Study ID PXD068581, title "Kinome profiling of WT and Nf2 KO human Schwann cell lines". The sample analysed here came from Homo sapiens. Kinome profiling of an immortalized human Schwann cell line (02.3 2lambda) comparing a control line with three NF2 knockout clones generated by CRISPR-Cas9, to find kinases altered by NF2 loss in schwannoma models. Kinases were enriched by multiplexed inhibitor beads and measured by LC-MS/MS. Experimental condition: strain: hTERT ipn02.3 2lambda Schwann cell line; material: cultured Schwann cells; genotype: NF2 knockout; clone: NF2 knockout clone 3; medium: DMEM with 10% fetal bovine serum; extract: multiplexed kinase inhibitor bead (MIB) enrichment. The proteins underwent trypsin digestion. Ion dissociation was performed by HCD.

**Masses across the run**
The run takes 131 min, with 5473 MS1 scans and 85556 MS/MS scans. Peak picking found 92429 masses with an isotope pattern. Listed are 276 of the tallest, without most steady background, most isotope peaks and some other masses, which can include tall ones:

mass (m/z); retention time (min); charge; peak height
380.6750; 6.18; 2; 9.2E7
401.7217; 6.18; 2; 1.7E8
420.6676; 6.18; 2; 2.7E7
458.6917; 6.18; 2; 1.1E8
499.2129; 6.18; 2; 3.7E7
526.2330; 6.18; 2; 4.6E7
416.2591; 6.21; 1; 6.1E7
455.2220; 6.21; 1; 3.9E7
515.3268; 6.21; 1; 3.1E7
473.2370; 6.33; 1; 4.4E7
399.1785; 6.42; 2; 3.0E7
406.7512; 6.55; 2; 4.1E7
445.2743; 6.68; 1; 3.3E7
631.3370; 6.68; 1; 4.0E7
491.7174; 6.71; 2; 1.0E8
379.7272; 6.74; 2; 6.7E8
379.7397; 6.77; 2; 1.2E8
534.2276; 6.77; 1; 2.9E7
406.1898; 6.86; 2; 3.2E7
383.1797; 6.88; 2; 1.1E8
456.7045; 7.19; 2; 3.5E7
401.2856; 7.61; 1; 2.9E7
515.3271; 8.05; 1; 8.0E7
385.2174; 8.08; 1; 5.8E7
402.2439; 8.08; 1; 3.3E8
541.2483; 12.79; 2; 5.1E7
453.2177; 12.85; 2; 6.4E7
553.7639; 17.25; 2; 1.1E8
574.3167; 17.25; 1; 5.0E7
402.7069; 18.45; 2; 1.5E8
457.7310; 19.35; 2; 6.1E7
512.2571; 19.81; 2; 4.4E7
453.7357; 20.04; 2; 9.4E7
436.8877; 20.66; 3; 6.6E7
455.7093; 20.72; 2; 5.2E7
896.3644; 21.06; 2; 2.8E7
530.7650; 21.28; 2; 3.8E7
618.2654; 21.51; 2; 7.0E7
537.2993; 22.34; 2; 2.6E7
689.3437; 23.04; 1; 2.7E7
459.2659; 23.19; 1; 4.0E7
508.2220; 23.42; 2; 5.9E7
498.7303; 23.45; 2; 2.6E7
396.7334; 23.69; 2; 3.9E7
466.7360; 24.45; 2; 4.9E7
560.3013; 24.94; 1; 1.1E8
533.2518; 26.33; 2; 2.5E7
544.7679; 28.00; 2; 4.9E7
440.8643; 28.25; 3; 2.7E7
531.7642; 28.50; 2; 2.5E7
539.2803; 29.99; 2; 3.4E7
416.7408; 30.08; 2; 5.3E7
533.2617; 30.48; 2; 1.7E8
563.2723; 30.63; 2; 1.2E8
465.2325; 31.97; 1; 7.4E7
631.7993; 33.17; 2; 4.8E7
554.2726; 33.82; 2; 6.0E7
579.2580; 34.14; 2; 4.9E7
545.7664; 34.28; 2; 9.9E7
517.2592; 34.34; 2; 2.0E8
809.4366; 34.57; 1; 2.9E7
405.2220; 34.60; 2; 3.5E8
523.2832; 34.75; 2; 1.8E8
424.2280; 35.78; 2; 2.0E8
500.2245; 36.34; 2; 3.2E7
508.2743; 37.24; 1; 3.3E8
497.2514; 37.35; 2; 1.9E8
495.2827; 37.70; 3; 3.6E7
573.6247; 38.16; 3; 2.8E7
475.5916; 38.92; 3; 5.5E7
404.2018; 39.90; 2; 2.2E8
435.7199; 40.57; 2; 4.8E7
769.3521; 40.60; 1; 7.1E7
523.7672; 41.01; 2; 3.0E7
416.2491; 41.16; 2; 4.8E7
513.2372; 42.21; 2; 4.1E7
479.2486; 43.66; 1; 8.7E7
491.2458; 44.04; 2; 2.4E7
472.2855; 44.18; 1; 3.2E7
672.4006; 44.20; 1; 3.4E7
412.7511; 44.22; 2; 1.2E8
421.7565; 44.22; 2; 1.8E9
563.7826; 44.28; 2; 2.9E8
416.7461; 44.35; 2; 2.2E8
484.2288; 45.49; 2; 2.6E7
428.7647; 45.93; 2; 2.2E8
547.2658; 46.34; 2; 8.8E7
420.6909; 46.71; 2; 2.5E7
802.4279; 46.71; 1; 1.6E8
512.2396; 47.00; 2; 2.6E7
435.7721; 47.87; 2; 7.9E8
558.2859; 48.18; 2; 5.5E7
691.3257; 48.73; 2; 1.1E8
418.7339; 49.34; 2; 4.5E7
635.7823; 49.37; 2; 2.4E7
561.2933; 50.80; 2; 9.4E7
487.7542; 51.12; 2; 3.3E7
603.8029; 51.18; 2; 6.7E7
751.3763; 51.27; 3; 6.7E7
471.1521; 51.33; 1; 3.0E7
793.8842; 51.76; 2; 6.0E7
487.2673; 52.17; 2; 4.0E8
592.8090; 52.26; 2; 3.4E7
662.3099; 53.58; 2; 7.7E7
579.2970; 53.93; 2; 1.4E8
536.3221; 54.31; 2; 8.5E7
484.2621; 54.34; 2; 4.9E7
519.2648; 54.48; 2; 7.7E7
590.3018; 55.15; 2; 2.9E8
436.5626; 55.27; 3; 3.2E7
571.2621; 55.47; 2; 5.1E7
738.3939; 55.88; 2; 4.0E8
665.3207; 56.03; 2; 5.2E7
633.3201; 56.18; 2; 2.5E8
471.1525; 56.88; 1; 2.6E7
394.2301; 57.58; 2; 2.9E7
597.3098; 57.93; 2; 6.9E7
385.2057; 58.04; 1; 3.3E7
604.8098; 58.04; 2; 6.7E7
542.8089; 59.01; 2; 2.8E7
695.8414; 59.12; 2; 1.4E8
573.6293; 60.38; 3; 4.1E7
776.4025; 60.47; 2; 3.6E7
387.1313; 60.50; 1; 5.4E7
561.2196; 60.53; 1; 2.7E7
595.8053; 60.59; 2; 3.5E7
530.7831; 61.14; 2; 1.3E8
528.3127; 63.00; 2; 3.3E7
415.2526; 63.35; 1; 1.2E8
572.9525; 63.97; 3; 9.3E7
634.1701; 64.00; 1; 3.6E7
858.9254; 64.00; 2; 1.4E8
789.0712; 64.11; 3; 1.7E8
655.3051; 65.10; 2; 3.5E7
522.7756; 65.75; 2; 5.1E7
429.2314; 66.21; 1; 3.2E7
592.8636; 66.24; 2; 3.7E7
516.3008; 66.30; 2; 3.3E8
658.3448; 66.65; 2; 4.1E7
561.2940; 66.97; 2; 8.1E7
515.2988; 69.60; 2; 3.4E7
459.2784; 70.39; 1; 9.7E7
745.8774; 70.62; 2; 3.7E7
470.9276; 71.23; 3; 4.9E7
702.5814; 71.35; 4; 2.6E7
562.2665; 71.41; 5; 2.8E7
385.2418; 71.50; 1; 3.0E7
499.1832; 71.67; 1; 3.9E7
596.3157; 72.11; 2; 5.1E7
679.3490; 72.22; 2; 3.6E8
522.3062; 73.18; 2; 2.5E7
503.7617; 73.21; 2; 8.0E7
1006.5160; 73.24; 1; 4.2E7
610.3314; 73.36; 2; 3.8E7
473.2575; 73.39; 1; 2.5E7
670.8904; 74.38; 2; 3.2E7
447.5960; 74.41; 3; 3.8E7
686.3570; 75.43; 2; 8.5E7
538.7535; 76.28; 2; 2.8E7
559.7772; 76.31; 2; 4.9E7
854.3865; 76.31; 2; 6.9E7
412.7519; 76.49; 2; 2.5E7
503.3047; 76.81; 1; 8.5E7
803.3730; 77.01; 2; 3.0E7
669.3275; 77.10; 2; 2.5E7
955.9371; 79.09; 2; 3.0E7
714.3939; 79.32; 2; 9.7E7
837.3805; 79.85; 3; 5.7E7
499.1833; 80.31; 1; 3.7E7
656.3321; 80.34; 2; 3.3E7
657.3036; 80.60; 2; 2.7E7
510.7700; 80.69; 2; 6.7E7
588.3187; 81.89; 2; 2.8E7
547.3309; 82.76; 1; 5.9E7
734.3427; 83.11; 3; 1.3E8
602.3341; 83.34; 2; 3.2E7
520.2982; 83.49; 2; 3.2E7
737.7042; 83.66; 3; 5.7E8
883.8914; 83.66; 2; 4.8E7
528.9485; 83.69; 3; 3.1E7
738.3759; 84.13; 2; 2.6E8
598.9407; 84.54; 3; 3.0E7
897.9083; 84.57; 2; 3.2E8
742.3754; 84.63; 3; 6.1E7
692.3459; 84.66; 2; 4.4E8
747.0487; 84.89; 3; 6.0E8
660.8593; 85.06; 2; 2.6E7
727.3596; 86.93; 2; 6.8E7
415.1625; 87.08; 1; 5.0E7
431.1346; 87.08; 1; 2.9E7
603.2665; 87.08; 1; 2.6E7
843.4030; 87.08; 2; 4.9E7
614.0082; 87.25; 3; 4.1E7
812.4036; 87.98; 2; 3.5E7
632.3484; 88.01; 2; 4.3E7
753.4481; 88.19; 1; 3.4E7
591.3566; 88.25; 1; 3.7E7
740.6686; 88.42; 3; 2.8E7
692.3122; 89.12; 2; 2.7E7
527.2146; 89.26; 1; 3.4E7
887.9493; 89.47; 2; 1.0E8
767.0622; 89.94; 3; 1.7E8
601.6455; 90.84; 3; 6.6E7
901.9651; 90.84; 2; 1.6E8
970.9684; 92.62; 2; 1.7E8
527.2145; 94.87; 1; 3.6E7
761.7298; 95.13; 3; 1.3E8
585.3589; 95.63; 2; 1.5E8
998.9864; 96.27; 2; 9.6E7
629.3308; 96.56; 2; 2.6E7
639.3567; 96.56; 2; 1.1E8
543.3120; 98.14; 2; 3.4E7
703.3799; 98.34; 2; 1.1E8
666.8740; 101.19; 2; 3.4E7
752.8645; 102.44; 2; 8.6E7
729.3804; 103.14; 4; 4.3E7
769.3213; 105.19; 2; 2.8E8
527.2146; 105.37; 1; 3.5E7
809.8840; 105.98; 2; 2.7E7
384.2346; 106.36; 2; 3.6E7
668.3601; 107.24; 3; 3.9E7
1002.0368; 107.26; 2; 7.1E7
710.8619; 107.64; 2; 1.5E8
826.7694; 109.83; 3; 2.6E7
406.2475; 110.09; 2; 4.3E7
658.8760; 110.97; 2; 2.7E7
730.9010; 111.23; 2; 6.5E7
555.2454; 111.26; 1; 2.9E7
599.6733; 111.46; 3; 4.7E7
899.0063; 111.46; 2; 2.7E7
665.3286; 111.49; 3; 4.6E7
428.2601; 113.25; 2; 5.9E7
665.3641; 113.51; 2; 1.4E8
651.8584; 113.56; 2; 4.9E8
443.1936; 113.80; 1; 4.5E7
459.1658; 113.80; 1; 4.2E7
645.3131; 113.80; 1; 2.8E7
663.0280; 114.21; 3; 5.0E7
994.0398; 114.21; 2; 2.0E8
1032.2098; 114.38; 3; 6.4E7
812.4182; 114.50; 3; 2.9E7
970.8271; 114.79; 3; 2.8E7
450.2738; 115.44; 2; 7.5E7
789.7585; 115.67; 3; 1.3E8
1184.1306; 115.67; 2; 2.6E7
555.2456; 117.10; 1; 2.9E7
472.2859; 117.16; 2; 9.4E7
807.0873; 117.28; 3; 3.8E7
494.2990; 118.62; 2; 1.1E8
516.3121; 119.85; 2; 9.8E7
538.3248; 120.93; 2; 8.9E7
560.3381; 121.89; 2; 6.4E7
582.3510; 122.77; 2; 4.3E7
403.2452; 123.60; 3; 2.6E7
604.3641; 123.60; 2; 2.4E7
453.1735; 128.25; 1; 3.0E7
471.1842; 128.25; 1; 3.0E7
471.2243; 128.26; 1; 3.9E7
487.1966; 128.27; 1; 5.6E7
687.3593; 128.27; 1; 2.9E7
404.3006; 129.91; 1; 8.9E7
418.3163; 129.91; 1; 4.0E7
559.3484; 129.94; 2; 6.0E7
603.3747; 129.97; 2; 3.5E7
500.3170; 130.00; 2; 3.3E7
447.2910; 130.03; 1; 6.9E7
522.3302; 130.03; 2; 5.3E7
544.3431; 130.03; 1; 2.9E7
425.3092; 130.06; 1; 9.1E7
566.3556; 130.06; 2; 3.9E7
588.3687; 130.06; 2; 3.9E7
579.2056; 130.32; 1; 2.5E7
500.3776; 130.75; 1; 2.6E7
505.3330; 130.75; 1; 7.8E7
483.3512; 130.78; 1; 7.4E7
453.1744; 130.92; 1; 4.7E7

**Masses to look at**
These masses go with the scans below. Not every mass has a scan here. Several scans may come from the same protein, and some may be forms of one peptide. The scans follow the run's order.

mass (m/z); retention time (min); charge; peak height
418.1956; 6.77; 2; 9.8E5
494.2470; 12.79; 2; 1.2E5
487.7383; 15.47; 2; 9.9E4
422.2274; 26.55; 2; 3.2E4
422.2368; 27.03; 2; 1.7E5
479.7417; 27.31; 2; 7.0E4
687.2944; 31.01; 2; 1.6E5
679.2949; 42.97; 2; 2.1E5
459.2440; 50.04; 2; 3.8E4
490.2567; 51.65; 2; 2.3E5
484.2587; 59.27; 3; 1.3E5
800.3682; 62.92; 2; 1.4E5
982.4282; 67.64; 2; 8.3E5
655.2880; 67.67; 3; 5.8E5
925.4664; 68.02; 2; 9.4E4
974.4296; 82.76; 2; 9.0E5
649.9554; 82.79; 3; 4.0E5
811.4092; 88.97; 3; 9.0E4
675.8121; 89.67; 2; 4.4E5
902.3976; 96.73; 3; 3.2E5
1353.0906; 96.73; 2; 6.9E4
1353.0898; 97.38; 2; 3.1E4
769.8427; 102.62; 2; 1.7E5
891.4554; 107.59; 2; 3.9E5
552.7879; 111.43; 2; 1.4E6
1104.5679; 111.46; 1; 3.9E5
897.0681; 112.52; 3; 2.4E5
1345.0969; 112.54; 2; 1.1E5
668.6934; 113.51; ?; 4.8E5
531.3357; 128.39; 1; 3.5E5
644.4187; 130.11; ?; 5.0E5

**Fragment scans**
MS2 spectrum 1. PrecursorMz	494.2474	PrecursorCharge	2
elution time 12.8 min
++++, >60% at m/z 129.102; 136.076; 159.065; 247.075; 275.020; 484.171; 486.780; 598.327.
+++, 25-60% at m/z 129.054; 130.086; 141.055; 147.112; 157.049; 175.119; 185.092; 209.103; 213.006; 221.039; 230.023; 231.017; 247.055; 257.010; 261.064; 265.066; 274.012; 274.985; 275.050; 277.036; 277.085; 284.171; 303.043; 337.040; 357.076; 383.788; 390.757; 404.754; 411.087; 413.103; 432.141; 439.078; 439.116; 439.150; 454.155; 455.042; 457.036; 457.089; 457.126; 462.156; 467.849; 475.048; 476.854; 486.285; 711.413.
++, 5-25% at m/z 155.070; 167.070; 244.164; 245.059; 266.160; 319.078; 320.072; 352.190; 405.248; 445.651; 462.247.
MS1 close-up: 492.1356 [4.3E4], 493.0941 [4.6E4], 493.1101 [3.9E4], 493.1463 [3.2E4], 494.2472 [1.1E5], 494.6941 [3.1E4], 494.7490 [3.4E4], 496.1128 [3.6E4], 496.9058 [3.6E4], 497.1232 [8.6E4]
Assignment: M[+15.9949]EIGSVAHK (confidence 65%)
Protein: Protein wntless homolog (WLS, Q5T9L3), if the peptide is right
Assignments: 147.112 y1, 284.171 y2, 598.327 y6, 711.413 y7, 277.085 b2, 129.102 y1-H2O, 130.086 y1-NH3, 266.160 y2-H2O, 462.247 prec-CH4SO^2+

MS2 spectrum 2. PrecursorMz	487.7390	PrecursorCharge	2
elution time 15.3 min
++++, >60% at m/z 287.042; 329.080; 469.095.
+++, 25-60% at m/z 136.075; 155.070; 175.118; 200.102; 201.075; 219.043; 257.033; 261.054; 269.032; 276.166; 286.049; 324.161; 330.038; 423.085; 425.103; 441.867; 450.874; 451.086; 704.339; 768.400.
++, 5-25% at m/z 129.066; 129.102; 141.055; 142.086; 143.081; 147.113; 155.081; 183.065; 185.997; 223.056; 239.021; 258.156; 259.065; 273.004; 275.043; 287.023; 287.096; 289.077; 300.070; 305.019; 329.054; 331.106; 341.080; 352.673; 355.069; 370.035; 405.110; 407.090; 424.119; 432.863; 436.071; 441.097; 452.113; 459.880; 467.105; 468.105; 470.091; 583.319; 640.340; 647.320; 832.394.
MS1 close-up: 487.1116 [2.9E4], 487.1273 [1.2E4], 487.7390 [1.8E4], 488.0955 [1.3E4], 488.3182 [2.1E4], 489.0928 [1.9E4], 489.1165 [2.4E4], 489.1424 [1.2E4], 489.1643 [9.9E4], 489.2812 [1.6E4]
Assignment: AAGAGPEM[+15.9949]VR (confidence 65%)
Protein: Mitogen-activated protein kinase 1 (MAPK1, P28482), if the peptide is right
Assignments: 175.118 y1, 647.320 y5, 324.161 y5^2+, 704.339 y6, 352.673 y6^2+, 832.394 y8, 143.081 b2, 200.102 b3, 583.319 y5-CH4SO, 640.340 y6-CH4SO, 768.400 y8-CH4SO

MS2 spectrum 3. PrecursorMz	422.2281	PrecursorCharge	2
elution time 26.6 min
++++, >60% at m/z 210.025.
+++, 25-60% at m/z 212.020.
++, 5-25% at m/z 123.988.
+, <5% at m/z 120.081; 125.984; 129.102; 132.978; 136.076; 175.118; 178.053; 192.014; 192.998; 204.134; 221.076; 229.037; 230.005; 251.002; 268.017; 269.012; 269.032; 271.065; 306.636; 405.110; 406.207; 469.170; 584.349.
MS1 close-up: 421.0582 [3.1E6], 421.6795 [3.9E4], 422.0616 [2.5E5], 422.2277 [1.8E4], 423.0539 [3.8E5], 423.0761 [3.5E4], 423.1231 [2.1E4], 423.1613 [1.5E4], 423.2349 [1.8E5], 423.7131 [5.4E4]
Assignment: VC[+57.0215]AGLAPR (confidence 90%)
Protein: Serine/threonine-protein kinase 35 (STK35, Q8TDR2)
Assignments: 175.118 y1, 584.349 y6

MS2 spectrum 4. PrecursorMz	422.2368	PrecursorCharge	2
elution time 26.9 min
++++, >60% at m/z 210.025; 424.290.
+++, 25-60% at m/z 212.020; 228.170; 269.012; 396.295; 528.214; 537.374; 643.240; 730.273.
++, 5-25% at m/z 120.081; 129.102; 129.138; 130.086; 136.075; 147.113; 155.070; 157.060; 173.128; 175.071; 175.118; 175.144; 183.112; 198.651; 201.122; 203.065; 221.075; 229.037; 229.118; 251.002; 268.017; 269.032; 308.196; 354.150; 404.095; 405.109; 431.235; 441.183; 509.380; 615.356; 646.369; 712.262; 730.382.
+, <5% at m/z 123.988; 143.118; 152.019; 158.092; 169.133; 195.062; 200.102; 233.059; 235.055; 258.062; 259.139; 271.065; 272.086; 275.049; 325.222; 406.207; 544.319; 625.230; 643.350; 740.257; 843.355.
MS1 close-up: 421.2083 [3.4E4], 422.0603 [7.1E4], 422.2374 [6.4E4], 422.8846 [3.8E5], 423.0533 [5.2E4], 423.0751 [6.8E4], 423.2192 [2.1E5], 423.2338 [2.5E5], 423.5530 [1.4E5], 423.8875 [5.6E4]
Assignment: LDALQQR (confidence 75%)
Protein: Serine/threonine-protein kinase B-raf (BRAF, P15056) (or a close relative), if the peptide is right
Assignments: 175.118 y1, 431.235 y3, 544.319 y4, 615.356 y5, 730.382 y6, 229.118 b2, 158.092 y1-NH3, 201.122 a2

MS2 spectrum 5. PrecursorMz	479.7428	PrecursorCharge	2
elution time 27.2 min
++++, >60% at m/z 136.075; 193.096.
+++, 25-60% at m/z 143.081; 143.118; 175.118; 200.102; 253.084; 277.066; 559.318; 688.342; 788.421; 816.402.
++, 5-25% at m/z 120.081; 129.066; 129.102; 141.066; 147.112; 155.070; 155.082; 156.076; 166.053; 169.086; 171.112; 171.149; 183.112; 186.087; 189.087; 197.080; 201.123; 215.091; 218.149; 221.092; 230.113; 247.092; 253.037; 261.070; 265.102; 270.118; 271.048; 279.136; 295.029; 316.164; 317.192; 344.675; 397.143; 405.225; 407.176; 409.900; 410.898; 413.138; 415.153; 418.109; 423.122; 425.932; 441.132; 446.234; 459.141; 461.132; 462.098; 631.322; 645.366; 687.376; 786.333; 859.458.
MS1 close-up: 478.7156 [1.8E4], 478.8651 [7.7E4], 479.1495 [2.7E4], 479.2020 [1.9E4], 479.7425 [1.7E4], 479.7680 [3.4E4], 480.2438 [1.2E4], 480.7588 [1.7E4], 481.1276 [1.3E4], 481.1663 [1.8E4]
Assignment: AAGAGPEMVR (confidence 99%)
Protein: Mitogen-activated protein kinase 1 (MAPK1, P28482)
Assignments: 175.118 y1, 405.225 y3, 631.322 y5, 316.164 y5^2+, 688.342 y6, 344.675 y6^2+, 816.402 y8, 143.081 b2, 200.102 b3

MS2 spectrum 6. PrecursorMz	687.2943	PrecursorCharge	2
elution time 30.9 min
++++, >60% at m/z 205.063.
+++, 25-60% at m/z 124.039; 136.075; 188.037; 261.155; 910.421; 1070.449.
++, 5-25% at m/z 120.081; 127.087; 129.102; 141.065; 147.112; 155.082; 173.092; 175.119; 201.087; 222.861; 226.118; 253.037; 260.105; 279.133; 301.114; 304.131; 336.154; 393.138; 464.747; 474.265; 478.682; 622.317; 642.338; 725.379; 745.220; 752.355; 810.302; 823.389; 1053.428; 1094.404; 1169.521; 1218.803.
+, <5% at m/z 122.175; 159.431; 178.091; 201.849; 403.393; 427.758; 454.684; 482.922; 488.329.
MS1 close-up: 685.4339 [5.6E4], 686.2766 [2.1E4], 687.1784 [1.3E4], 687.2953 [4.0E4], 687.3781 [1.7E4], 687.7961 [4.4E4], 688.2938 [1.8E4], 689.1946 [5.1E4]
Assignment: GM[+15.9949]VC[+57.0215]SAYDNVNK (confidence 99%)
Protein: Mitogen-activated protein kinase 1 (MAPK1, P28482)
Assignments: 147.112 y1, 261.155 y2, 474.265 y4, 752.355 y6, 823.389 y7, 910.421 y8, 1070.449 y9, 1169.521 y10, 205.063 b2, 304.131 b3, 129.102 y1-H2O, 1053.428 y9-NH3, 141.065 b2-CH4SO, 260.105 int VC[+57.0215], 393.138 int YDN, 136.075 imm. Y

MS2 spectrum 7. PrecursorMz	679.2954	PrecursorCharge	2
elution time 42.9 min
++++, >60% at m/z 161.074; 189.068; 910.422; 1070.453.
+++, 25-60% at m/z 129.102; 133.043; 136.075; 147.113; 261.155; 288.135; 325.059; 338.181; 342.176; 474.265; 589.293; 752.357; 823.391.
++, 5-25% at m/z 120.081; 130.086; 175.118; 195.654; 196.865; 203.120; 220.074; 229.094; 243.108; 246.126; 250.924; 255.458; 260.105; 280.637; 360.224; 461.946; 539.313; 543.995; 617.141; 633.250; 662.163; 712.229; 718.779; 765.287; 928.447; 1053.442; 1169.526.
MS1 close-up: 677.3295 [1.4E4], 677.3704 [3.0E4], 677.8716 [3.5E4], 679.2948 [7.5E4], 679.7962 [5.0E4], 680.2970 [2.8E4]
Relative to scan 6, the neutral mass is about 16.00 Da lighter. The peaks in common include scan 6's y1, y2, y4, y6, y7, y8, y9 and y10. Shifted by that mass: scan 6's b2 to 189.068, b3 to 288.135.
Assignment: GMVC[+57.0215]SAYDNVNK (confidence 99%)
Protein: Mitogen-activated protein kinase 1 (MAPK1, P28482)
Assignments: 147.113 y1, 261.155 y2, 360.224 y3, 474.265 y4, 589.293 y5, 752.357 y6, 823.391 y7, 910.422 y8, 1070.453 y9, 1169.526 y10, 189.068 b2, 288.135 b3, 129.102 y1-H2O, 130.086 y1-NH3, 161.074 a2, 260.105 int VC[+57.0215], 133.043 imm. C(cam), 136.075 imm. Y

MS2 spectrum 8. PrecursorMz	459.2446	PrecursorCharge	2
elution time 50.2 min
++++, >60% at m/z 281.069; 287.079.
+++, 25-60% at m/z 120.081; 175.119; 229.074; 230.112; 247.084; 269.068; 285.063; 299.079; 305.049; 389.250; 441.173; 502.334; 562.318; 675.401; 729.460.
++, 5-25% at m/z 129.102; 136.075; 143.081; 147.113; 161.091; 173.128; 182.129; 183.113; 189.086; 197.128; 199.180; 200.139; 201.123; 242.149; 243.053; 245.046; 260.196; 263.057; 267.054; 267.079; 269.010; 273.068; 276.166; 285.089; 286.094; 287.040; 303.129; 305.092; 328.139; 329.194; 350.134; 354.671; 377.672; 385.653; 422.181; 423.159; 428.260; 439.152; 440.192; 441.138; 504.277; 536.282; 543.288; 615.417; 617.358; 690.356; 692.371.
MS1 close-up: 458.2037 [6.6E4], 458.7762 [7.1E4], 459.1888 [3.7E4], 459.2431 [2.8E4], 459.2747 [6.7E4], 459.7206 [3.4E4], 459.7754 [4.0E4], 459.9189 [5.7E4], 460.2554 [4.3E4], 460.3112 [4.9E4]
Assignment: QVFDVGPR (confidence 85%)
Protein: Mitogen-activated protein kinase 1 (MAPK1, P28482)
Assignments: 175.119 y1, 329.194 y3, 428.260 y4, 543.288 y5, 690.356 y6, 200.139 a2, 120.081 imm. F

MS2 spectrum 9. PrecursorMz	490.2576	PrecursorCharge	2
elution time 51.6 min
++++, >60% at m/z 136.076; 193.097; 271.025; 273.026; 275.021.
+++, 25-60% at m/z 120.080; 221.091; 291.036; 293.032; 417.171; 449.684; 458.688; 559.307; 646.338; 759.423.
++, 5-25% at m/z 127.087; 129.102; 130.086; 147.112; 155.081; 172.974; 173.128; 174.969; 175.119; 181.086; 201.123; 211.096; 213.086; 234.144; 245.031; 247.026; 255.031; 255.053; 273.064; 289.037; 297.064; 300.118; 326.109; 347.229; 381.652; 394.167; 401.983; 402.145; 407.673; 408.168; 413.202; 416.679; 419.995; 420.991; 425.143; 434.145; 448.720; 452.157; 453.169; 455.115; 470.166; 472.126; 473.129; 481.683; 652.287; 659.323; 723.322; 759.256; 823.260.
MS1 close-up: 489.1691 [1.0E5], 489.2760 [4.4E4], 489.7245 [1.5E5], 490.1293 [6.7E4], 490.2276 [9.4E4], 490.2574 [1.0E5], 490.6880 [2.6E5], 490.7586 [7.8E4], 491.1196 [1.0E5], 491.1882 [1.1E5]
Assignment: GYLSPDLSK (confidence 99%)
Protein: Serine/threonine-protein kinase B-raf (BRAF, P15056) (or a close relative)
Assignments: 147.112 y1, 234.144 y2, 347.229 y3, 559.307 y5, 646.338 y6, 759.423 y7, 221.091 b2, 129.102 y1-H2O, 130.086 y1-NH3, 193.097 a2, 300.118 int SPD, 413.202 int LSPD, 136.076 imm. Y

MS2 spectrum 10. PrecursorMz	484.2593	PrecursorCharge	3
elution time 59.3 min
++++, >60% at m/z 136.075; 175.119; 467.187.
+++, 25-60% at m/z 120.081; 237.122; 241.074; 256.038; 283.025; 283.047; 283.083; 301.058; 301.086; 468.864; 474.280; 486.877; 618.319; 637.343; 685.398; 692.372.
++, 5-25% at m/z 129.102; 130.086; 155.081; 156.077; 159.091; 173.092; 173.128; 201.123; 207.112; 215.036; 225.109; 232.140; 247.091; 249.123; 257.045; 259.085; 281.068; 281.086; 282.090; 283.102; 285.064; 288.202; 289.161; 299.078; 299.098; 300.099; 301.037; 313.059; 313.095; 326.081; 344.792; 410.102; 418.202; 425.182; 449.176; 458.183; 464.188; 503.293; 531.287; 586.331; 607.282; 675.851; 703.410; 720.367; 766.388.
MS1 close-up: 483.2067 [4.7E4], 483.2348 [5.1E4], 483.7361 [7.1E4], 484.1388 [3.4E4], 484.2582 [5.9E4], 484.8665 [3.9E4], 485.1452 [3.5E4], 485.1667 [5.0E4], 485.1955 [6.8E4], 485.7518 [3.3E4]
Assignment: VSAHPDILSLENR (confidence 90%)
Protein: Telomerase protein component 1 (TEP1, Q99973)
Assignments: 175.119 y1, 289.161 y2, 418.202 y3, 531.287 y4, 618.319 y5, 607.282 b6, 720.367 b7, 692.372 a7

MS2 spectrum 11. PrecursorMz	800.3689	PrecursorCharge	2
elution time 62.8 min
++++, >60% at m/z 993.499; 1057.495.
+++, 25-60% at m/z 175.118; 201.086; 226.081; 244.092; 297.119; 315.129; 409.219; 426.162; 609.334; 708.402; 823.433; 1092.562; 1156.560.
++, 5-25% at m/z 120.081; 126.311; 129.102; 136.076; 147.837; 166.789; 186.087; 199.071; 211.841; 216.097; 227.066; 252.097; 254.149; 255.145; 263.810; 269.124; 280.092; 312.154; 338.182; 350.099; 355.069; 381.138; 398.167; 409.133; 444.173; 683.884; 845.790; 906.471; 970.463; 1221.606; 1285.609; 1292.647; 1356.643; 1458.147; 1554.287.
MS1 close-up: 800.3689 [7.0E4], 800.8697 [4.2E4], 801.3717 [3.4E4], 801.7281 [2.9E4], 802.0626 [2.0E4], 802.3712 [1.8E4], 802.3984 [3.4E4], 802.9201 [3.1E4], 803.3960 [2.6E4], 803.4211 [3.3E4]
Assignment: ENAEVSM[+15.9949]DVSLAYR (confidence 99%)
Protein: Protein wntless homolog (WLS, Q5T9L3)
Assignments: 175.118 y1, 338.182 y2, 409.219 y3, 609.334 y5, 708.402 y6, 823.433 y7, 970.463 y8, 1057.495 y9, 1156.560 y10, 1285.609 y11, 1356.643 y12, 244.092 b2, 315.129 b3, 444.173 b4, 906.471 y8-CH4SO, 993.499 y9-CH4SO, 1092.562 y10-CH4SO, 1221.606 y11-CH4SO, 1292.647 y12-CH4SO, 226.081 b2-H2O, 227.066 b2-NH3, 297.119 b3-H2O, 426.162 b4-H2O, 216.097 a2, 186.087 int NA, 201.086 int AE, 350.099 int SM[+15.9949]D, 136.076 imm. Y

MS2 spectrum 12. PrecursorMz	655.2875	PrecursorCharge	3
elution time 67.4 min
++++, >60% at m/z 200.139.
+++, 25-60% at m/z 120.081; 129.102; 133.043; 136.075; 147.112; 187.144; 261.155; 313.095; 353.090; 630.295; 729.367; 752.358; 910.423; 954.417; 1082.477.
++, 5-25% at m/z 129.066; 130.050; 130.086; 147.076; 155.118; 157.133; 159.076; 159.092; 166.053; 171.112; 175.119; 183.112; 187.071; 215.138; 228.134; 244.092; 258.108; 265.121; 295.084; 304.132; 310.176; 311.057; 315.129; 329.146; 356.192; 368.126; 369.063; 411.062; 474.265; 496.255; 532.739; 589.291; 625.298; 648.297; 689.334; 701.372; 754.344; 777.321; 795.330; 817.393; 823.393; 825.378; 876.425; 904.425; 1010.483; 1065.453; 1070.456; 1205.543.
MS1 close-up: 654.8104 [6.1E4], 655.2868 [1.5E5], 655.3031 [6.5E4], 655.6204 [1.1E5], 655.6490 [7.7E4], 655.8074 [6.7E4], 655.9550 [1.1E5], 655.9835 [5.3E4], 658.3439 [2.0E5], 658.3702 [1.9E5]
Compared with scan 6, the neutral mass is about 590.27 Da heavier. The peaks in common include scan 6's y1, y2, y4, y6, y7, y8 and y9. Moved by the same mass: that scan's b2 to 795.330 (b8 here).
Assignment: IGEGAYGM[+15.9949]VC[+57.0215]SAYDNVNK (confidence 99%)
Protein: Mitogen-activated protein kinase 1 (MAPK1, P28482)
Assignments: 147.112 y1, 261.155 y2, 474.265 y4, 589.291 y5, 752.358 y6, 823.393 y7, 910.423 y8, 1070.456 y9, 171.112 b2, 648.297 b7, 795.330 b8, 129.102 y1-H2O, 130.086 y1-NH3, 777.321 b8-H2O, 244.092 int GEG, 258.108 int EGA, 304.132 int GM[+15.9949]V, 315.129 int GEGA, 329.146 int DNV, 368.126 int YGM[+15.9949], 133.043 imm. C(cam), 136.075 imm. Y

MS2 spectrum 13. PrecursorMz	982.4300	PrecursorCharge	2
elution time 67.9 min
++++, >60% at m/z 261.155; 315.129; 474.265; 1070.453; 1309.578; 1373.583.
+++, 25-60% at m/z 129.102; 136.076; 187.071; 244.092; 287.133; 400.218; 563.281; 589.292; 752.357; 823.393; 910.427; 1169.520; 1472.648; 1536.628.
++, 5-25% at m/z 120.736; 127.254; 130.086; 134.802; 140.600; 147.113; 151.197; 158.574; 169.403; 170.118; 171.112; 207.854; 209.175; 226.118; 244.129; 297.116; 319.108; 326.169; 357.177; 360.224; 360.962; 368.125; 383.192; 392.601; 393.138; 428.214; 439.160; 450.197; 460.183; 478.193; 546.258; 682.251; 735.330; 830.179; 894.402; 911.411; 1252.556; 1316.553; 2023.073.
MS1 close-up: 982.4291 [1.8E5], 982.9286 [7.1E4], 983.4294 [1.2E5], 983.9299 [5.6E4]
The same neutral mass as scan 12, in a different charge state and at about the same time. The peaks in common include that scan's y1, y2, y4, y5, y6, y7, y8 and y9.
Assignment: IGEGAYGM[+15.9949]VC[+57.0215]SAYDNVNK (confidence 99%)
Protein: Mitogen-activated protein kinase 1 (MAPK1, P28482)
Assignments: 147.113 y1, 261.155 y2, 360.224 y3, 474.265 y4, 589.292 y5, 752.357 y6, 823.393 y7, 910.427 y8, 1070.453 y9, 1169.520 y10, 1316.553 y11, 1373.583 y12, 1536.628 y13, 171.112 b2, 357.177 b4, 428.214 b5, 894.402 b9, 129.102 y1-H2O, 130.086 y1-NH3, 244.129 y2-NH3, 735.330 y6-NH3, 1252.556 y11-CH4SO, 1309.578 y12-CH4SO, 1472.648 y13-CH4SO, 400.218 a5, 187.071 int GE, 244.092 int GEG, 315.129 int GEGA, 319.108 int C[+57.0215]SA, 368.125 int YGM[+15.9949], 393.138 int YDN, 439.160 int AYGM[+15.9949], 136.076 imm. Y

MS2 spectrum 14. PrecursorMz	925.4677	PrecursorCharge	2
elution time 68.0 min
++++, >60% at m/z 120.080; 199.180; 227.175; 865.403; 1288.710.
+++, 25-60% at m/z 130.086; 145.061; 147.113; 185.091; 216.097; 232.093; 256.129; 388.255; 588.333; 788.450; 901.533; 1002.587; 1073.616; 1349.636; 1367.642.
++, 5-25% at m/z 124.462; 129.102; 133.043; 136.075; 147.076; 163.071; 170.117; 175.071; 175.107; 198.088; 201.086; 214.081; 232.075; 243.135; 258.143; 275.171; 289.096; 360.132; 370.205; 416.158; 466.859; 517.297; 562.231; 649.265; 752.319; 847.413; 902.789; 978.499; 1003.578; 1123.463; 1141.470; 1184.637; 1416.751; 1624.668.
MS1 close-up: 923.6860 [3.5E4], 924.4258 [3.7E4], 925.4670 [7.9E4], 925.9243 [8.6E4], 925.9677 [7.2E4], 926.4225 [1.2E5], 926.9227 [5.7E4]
Assignment: TTAC[+57.0215]QSQATLSLAEIQK (confidence 99%)
Protein: GRB10-interacting GYF protein 2 (GIGYF2, Q6Y7W6)
Assignments: 147.113 y1, 275.171 y2, 388.255 y3, 517.297 y4, 588.333 y5, 788.450 y7, 901.533 y8, 1002.587 y9, 1073.616 y10, 1288.710 y12, 562.231 b5, 649.265 b6, 129.102 y1-H2O, 130.086 y1-NH3, 258.143 y2-NH3, 185.091 b2-H2O, 256.129 b3-H2O, 416.158 b4-H2O, 175.107 a2, 360.132 int AC[+57.0215]Q, 133.043 imm. C(cam)

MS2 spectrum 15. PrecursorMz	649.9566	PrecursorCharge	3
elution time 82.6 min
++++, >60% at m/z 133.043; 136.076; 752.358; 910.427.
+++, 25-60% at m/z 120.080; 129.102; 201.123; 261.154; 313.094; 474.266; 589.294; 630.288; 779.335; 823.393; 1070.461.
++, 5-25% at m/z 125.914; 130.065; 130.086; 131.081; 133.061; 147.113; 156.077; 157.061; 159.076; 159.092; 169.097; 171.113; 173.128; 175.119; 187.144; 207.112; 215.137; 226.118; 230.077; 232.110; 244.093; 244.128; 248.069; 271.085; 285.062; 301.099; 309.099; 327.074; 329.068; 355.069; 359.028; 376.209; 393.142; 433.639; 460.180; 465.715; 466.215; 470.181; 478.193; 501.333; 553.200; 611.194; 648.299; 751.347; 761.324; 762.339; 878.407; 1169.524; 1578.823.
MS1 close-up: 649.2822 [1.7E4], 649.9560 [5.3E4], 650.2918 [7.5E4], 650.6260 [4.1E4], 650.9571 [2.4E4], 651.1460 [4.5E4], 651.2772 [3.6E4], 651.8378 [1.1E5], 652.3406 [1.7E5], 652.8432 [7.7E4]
Against scan 12, the neutral mass is about 15.99 Da lighter. Recurring here: scan 12's y1, y2, y4, y5, y6, y7, y8 and y9. Shifted by that mass: that scan's b8 to 779.335.
Assignment: IGEGAYGMVC[+57.0215]SAYDNVNK (confidence 99%)
Protein: Mitogen-activated protein kinase 1 (MAPK1, P28482)
Assignments: 147.113 y1, 261.154 y2, 131.081 y2^2+, 474.266 y4, 589.294 y5, 752.358 y6, 823.393 y7, 910.427 y8, 1070.461 y9, 1169.524 y10, 171.113 b2, 648.299 b7, 779.335 b8, 878.407 b9, 129.102 y1-H2O, 130.086 y1-NH3, 244.128 y2-NH3, 630.288 b7-H2O, 761.324 b8-H2O, 751.347 a8, 159.076 int SA, 230.077 int DN, 244.093 int GEG, 248.069 int C[+57.0215]S, 393.142 int YDN, 133.043 imm. C(cam), 136.076 imm. Y

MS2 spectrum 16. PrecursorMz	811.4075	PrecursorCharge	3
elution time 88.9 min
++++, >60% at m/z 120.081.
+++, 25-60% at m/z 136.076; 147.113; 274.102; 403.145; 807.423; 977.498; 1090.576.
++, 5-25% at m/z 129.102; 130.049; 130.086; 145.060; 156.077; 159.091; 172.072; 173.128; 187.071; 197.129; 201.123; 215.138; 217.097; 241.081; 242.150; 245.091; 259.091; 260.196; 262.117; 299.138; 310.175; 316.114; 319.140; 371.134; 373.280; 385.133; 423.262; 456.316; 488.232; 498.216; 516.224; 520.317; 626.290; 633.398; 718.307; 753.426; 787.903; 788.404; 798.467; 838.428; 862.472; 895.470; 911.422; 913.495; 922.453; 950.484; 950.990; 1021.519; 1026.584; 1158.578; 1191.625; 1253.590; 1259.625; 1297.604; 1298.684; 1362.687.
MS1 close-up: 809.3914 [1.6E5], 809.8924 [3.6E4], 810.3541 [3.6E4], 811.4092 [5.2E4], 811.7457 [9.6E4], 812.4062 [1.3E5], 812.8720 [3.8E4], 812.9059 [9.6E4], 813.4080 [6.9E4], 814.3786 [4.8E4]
Assignment: SGEELQLTTTITHVDGPTEIYK (confidence 99%)
Protein: Protein wntless homolog (WLS, Q5T9L3)
Assignments: 147.113 y1, 310.175 y2, 423.262 y3, 807.423 y7, 922.453 y8, 1021.519 y9, 1158.578 y10, 1259.625 y11, 787.903 y14^2+, 838.428 y15^2+, 145.060 b2, 274.102 b3, 403.145 b4, 516.224 b5, 129.102 y1-H2O, 130.086 y1-NH3, 950.484 y17-NH3^2+, 385.133 b4-H2O, 498.216 b5-H2O, 488.232 a5, 316.114 int GEE, 136.076 imm. Y, 788.404 y14^2+ isotope, 950.990 y17-NH3^2+ isotope

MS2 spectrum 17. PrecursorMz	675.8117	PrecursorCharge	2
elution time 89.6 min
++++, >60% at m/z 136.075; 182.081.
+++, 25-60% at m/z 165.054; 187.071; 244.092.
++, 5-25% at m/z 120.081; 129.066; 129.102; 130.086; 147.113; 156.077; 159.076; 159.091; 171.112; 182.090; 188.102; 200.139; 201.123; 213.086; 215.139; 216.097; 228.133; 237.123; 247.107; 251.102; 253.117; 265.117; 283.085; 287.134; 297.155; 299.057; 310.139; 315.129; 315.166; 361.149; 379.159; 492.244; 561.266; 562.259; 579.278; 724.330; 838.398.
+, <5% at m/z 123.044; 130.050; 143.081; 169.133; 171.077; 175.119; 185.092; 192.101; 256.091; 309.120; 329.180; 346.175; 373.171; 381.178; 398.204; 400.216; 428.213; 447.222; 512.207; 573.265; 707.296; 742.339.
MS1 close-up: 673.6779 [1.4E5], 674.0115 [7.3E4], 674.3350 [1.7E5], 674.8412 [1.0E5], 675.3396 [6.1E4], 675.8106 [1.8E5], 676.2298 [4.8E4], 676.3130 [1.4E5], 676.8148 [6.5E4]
Assignment: YTNLSYIGEGAY (confidence 99%)
Protein: Mitogen-activated protein kinase 1 (MAPK1, P28482)
Assignments: 182.081 y1, 253.117 y2, 310.139 y3, 265.117 b2, 379.159 b3, 492.244 b4, 579.278 b5, 742.339 b6, 247.107 b2-H2O, 361.149 b3-H2O, 561.266 b5-H2O, 724.330 b6-H2O, 838.398 b7-NH3, 237.123 a2, 129.066 int GA, 159.076 int GE-CO, 171.112 int IG, 187.071 int GE, 188.102 int TN-CO, 200.139 int NL-CO, 201.123 int LS, 216.097 int TN, 228.133 int NL, 244.092 int GEG, 251.102 int SY, 297.155 int NLS-H2O, 315.129 int GEGA, 315.166 int NLS, 329.180 int TNL, 136.075 imm. Y

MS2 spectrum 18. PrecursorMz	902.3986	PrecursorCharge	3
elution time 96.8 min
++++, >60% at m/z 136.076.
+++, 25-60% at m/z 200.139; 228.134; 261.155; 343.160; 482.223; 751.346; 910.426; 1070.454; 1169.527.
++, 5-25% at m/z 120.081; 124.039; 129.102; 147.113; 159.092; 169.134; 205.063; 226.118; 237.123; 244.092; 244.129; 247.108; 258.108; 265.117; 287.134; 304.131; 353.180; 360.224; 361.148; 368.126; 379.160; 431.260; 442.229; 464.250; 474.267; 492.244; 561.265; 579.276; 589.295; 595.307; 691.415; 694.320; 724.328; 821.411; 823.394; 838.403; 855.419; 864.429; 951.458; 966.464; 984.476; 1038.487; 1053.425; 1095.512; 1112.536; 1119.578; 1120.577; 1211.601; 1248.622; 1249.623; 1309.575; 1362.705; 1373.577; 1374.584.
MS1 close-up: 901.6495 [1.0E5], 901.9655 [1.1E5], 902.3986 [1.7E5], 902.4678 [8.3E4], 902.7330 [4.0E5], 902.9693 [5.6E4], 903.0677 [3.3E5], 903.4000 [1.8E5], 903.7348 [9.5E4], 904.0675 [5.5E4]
Compared with scan 13, the neutral mass is about 741.33 Da heavier. Recurring here: that scan's y2, y3, y4, y5, y7, y8, y9 and y12.
Assignment: YTNLSYIGEGAYGM[+15.9949]VC[+57.0215]SAYDNVNK (confidence 99%)
Protein: Mitogen-activated protein kinase 1 (MAPK1, P28482)
Assignments: 147.113 y1, 261.155 y2, 360.224 y3, 474.267 y4, 589.295 y5, 823.394 y7, 910.426 y8, 1070.454 y9, 1373.577 y12, 265.117 b2, 379.160 b3, 492.244 b4, 579.276 b5, 855.419 b7, 129.102 y1-H2O, 244.129 y2-NH3, 1053.425 y9-NH3, 1309.575 y12-CH4SO, 247.108 b2-H2O, 361.148 b3-H2O, 561.265 b5-H2O, 724.328 b6-H2O, 838.403 b7-NH3, 237.123 a2, 464.250 a4, 200.139 int NL-CO, 205.063 int GM[+15.9949], 228.134 int NL, 244.092 int GEG, 258.108 int EGA, 304.131 int GM[+15.9949]V, 368.126 int YGM[+15.9949], 136.076 imm. Y, 1374.584 y12 isotope

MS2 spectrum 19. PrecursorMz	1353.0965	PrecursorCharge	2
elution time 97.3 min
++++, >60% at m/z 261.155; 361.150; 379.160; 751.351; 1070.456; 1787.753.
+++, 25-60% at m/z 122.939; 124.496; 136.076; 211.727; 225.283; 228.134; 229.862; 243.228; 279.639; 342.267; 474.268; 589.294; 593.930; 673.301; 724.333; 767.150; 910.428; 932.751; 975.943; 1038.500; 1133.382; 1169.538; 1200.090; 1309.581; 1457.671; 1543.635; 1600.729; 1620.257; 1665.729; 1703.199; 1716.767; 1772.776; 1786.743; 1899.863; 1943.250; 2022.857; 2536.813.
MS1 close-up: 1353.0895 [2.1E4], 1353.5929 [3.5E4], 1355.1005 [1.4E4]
Same neutral mass as scan 18, in a different charge state. The peaks in common include that scan's b3, y2, y4, y5, y8 and y9.
Assignment: YTNLSYIGEGAYGM[+15.9949]VC[+57.0215]SAYDNVNK (confidence 90%)
Protein: Mitogen-activated protein kinase 1 (MAPK1, P28482)
Assignments: 261.155 y2, 474.268 y4, 589.294 y5, 910.428 y8, 1070.456 y9, 379.160 b3, 1169.538 b11, 1309.581 y12-CH4SO, 1899.863 y18-CH4SO, 361.150 b3-H2O, 724.333 b6-H2O, 136.076 imm. Y

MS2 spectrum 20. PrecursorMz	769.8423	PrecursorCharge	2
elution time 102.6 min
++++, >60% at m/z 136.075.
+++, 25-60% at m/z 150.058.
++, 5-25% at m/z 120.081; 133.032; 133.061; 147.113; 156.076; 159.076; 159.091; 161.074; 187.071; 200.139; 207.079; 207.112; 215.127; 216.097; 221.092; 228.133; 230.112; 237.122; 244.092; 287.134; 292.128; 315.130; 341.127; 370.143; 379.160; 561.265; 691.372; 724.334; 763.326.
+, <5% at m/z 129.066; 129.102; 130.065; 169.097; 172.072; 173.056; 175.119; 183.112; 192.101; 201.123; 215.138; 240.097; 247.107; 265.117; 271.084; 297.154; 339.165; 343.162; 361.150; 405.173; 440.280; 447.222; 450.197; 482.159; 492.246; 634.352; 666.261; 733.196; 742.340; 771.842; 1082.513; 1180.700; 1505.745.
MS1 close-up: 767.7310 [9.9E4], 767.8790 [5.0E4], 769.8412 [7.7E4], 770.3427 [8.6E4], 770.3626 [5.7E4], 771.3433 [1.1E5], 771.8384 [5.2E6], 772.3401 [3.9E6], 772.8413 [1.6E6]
Relative to scan 17, this peptide measures about 188.06 Da heavier. Shared peaks include that scan's b2, b3, b4 and b6. Shifted by that mass: that scan's y1 to 370.143 (y3 here).
Assignment: YTNLSYIGEGAYGM (confidence 99%)
Protein: Mitogen-activated protein kinase 1 (MAPK1, P28482)
Assignments: 150.058 y1, 207.079 y2, 370.143 y3, 265.117 b2, 379.160 b3, 492.246 b4, 742.340 b6, 666.261 y7-H2O, 247.107 b2-H2O, 361.150 b3-H2O, 561.265 b5-H2O, 724.334 b6-H2O, 237.122 a2, 129.066 int GA, 159.076 int GE-CO, 183.112 int LS-H2O, 187.071 int GE, 200.139 int NL-CO, 201.123 int LS, 216.097 int TN, 221.092 int YG, 228.133 int NL, 244.092 int GEG, 292.128 int GAY, 315.130 int GEGA, 136.075 imm. Y

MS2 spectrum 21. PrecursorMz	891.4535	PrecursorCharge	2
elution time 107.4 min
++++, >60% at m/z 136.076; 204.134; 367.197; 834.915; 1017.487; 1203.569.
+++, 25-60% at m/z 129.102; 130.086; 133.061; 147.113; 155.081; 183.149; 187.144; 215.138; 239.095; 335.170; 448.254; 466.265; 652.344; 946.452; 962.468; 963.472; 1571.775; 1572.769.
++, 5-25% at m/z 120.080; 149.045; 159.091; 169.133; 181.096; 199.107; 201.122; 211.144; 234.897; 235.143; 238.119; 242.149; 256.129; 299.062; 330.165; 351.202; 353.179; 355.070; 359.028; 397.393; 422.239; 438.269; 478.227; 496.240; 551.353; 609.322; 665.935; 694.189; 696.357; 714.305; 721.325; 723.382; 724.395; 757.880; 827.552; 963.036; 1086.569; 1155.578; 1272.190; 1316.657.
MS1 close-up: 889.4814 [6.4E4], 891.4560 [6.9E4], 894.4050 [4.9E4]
Assignment: LPGPTLWASYSLEYGK (confidence 99%)
Protein: Adenine phosphoribosyltransferase (APRT, P07741)
Assignments: 147.113 y1, 204.134 y2, 367.197 y3, 496.240 y4, 609.322 y5, 696.357 y6, 946.452 y8, 1017.487 y9, 1203.569 y10, 1316.657 y11, 757.880 y13^2+, 1571.775 y14, 834.915 y15^2+, 211.144 b2, 466.265 b5, 1086.569 b10, 129.102 y1-H2O, 130.086 y1-NH3, 478.227 y4-H2O, 448.254 b5-H2O, 1155.578 b11-H2O, 183.149 a2, 438.269 a5, 155.081 int PG, 181.096 int PT-H2O, 187.144 int TL-CO, 199.107 int PT, 201.122 int SL, 215.138 int TL, 238.119 int GPT-H2O, 256.129 int GPT, 330.165 int SLE, 353.179 int PGPT, 652.344 int PGPTLW, 136.076 imm. Y, 159.091 imm. W, 1572.769 y14 isotope

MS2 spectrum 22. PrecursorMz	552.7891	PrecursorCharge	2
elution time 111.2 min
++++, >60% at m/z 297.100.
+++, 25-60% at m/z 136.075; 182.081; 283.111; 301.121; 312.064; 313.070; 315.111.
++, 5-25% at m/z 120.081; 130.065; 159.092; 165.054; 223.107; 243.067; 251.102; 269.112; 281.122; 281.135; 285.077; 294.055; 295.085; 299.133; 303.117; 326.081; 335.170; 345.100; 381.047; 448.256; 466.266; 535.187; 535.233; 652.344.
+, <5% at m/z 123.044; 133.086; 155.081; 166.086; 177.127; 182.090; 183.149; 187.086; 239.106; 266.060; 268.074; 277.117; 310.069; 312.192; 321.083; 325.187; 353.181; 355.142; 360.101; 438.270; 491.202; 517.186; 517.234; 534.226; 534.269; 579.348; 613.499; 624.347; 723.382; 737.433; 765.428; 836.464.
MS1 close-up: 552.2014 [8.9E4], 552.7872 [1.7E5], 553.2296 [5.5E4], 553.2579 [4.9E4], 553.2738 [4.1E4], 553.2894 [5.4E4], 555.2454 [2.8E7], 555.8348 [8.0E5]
Assignment: LPGPTLWASY (confidence 99%)
Protein: Adenine phosphoribosyltransferase (APRT, P07741)
Assignments: 182.081 y1, 269.112 y2, 466.266 b5, 579.348 b6, 765.428 b7, 836.464 b8, 251.102 y2-H2O, 448.256 b5-H2O, 183.149 a2, 438.270 a5, 737.433 a7, 312.192 int PTL, 353.181 int PGPT, 652.344 int PGPTLW, 136.075 imm. Y, 159.092 imm. W

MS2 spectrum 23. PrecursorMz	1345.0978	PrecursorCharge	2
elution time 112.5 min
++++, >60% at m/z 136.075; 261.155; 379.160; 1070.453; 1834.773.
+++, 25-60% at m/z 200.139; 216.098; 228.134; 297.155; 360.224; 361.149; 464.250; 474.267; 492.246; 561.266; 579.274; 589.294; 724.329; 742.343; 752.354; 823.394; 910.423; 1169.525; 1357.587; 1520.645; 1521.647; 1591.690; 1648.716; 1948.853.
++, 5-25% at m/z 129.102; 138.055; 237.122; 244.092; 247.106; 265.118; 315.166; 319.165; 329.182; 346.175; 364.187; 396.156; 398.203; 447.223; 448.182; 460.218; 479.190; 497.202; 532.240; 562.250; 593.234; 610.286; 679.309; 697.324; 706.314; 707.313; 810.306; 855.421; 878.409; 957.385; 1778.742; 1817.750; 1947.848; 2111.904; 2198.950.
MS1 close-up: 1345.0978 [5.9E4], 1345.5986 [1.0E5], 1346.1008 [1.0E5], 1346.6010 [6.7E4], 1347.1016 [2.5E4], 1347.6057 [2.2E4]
Compared with scan 18, the neutral mass is about 15.99 Da lighter. The peaks in common include that scan's b7, y2, y3, y4, y5, y7, y8 and y9. Moved by the same mass: that scan's y12 to 1357.587.
Assignment: YTNLSYIGEGAYGMVC[+57.0215]SAYDNVNK (confidence 99%)
Protein: Mitogen-activated protein kinase 1 (MAPK1, P28482)
Assignments: 261.155 y2, 360.224 y3, 474.267 y4, 589.294 y5, 752.354 y6, 823.394 y7, 910.423 y8, 1070.453 y9, 1357.587 y12, 1591.690 y14, 1648.716 y15, 1834.773 y17, 1947.848 y18, 265.118 b2, 379.160 b3, 492.246 b4, 579.274 b5, 742.343 b6, 855.421 b7, 129.102 y1-H2O, 1817.750 y17-NH3, 247.106 b2-H2O, 361.149 b3-H2O, 561.266 b5-H2O, 562.250 b5-NH3, 724.329 b6-H2O, 237.122 a2, 464.250 a4, 200.139 int NL-CO, 216.098 int TN, 228.134 int NL, 244.092 int GEG, 297.155 int NLS-H2O, 315.166 int NLS, 329.182 int TNL, 346.175 int LSY-H2O, 364.187 int LSY, 136.075 imm. Y, 1948.853 y18 isotope

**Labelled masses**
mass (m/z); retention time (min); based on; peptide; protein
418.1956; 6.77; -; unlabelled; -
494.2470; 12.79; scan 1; M[+15.9949]EIGSVAHK (uncertain); WLS, if the peptide is right
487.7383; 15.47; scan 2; AAGAGPEM[+15.9949]VR (uncertain); MAPK1, if the peptide is right
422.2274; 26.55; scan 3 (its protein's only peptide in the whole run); VC[+57.0215]AGLAPR; STK35 (rests on one peptide)
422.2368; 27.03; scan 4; LDALQQR (uncertain); BRAF (or a close relative), if the peptide is right
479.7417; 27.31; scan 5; AAGAGPEMVR; MAPK1
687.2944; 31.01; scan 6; GM[+15.9949]VC[+57.0215]SAYDNVNK; MAPK1
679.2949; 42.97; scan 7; GMVC[+57.0215]SAYDNVNK; MAPK1
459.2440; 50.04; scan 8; QVFDVGPR; MAPK1
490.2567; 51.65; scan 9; GYLSPDLSK; BRAF (or a close relative)
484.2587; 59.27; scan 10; VSAHPDILSLENR; TEP1
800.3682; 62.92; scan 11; ENAEVSM[+15.9949]DVSLAYR; WLS
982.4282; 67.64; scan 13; IGEGAYGM[+15.9949]VC[+57.0215]SAYDNVNK; MAPK1
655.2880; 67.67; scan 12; IGEGAYGM[+15.9949]VC[+57.0215]SAYDNVNK; MAPK1
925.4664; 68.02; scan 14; TTAC[+57.0215]QSQATLSLAEIQK; GIGYF2
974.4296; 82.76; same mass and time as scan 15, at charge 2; IGEGAYGMVC[+57.0215]SAYDNVNK; MAPK1
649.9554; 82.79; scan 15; IGEGAYGMVC[+57.0215]SAYDNVNK; MAPK1
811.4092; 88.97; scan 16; SGEELQLTTTITHVDGPTEIYK; WLS
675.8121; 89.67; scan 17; YTNLSYIGEGAY; MAPK1
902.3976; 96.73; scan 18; YTNLSYIGEGAYGM[+15.9949]VC[+57.0215]SAYDNVNK; MAPK1
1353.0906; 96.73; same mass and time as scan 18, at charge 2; YTNLSYIGEGAYGM[+15.9949]VC[+57.0215]SAYDNVNK; MAPK1
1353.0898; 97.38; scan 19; YTNLSYIGEGAYGM[+15.9949]VC[+57.0215]SAYDNVNK; MAPK1
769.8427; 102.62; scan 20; YTNLSYIGEGAYGM; MAPK1
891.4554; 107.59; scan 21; LPGPTLWASYSLEYGK; APRT
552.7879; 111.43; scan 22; LPGPTLWASY; APRT
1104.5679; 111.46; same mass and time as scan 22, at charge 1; LPGPTLWASY; APRT
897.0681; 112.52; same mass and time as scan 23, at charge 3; YTNLSYIGEGAYGMVC[+57.0215]SAYDNVNK; MAPK1
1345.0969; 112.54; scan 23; YTNLSYIGEGAYGMVC[+57.0215]SAYDNVNK; MAPK1
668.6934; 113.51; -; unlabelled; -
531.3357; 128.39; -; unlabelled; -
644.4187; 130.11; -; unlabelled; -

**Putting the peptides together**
- Scans 5, 6, 7, 8, 12, 13, 15, 17, 18, 19, 20 and 23: 7 peptides of Mitogen-activated protein kinase 1 (MAPK1, P28482). These scans cover residues 6-15 and 17-48 of its 360 residues. Scan 2 may belong here too.
- Scans 11 and 16: 2 peptides of Protein wntless homolog (WLS, Q5T9L3). These scans cover residues 128-141 and 512-533 of its 541 residues. Scan 1 may belong here too.
- Scans 21 and 22: 2 peptides of Adenine phosphoribosyltransferase (APRT, P07741). These scans cover residues 92-107 of its 180 residues.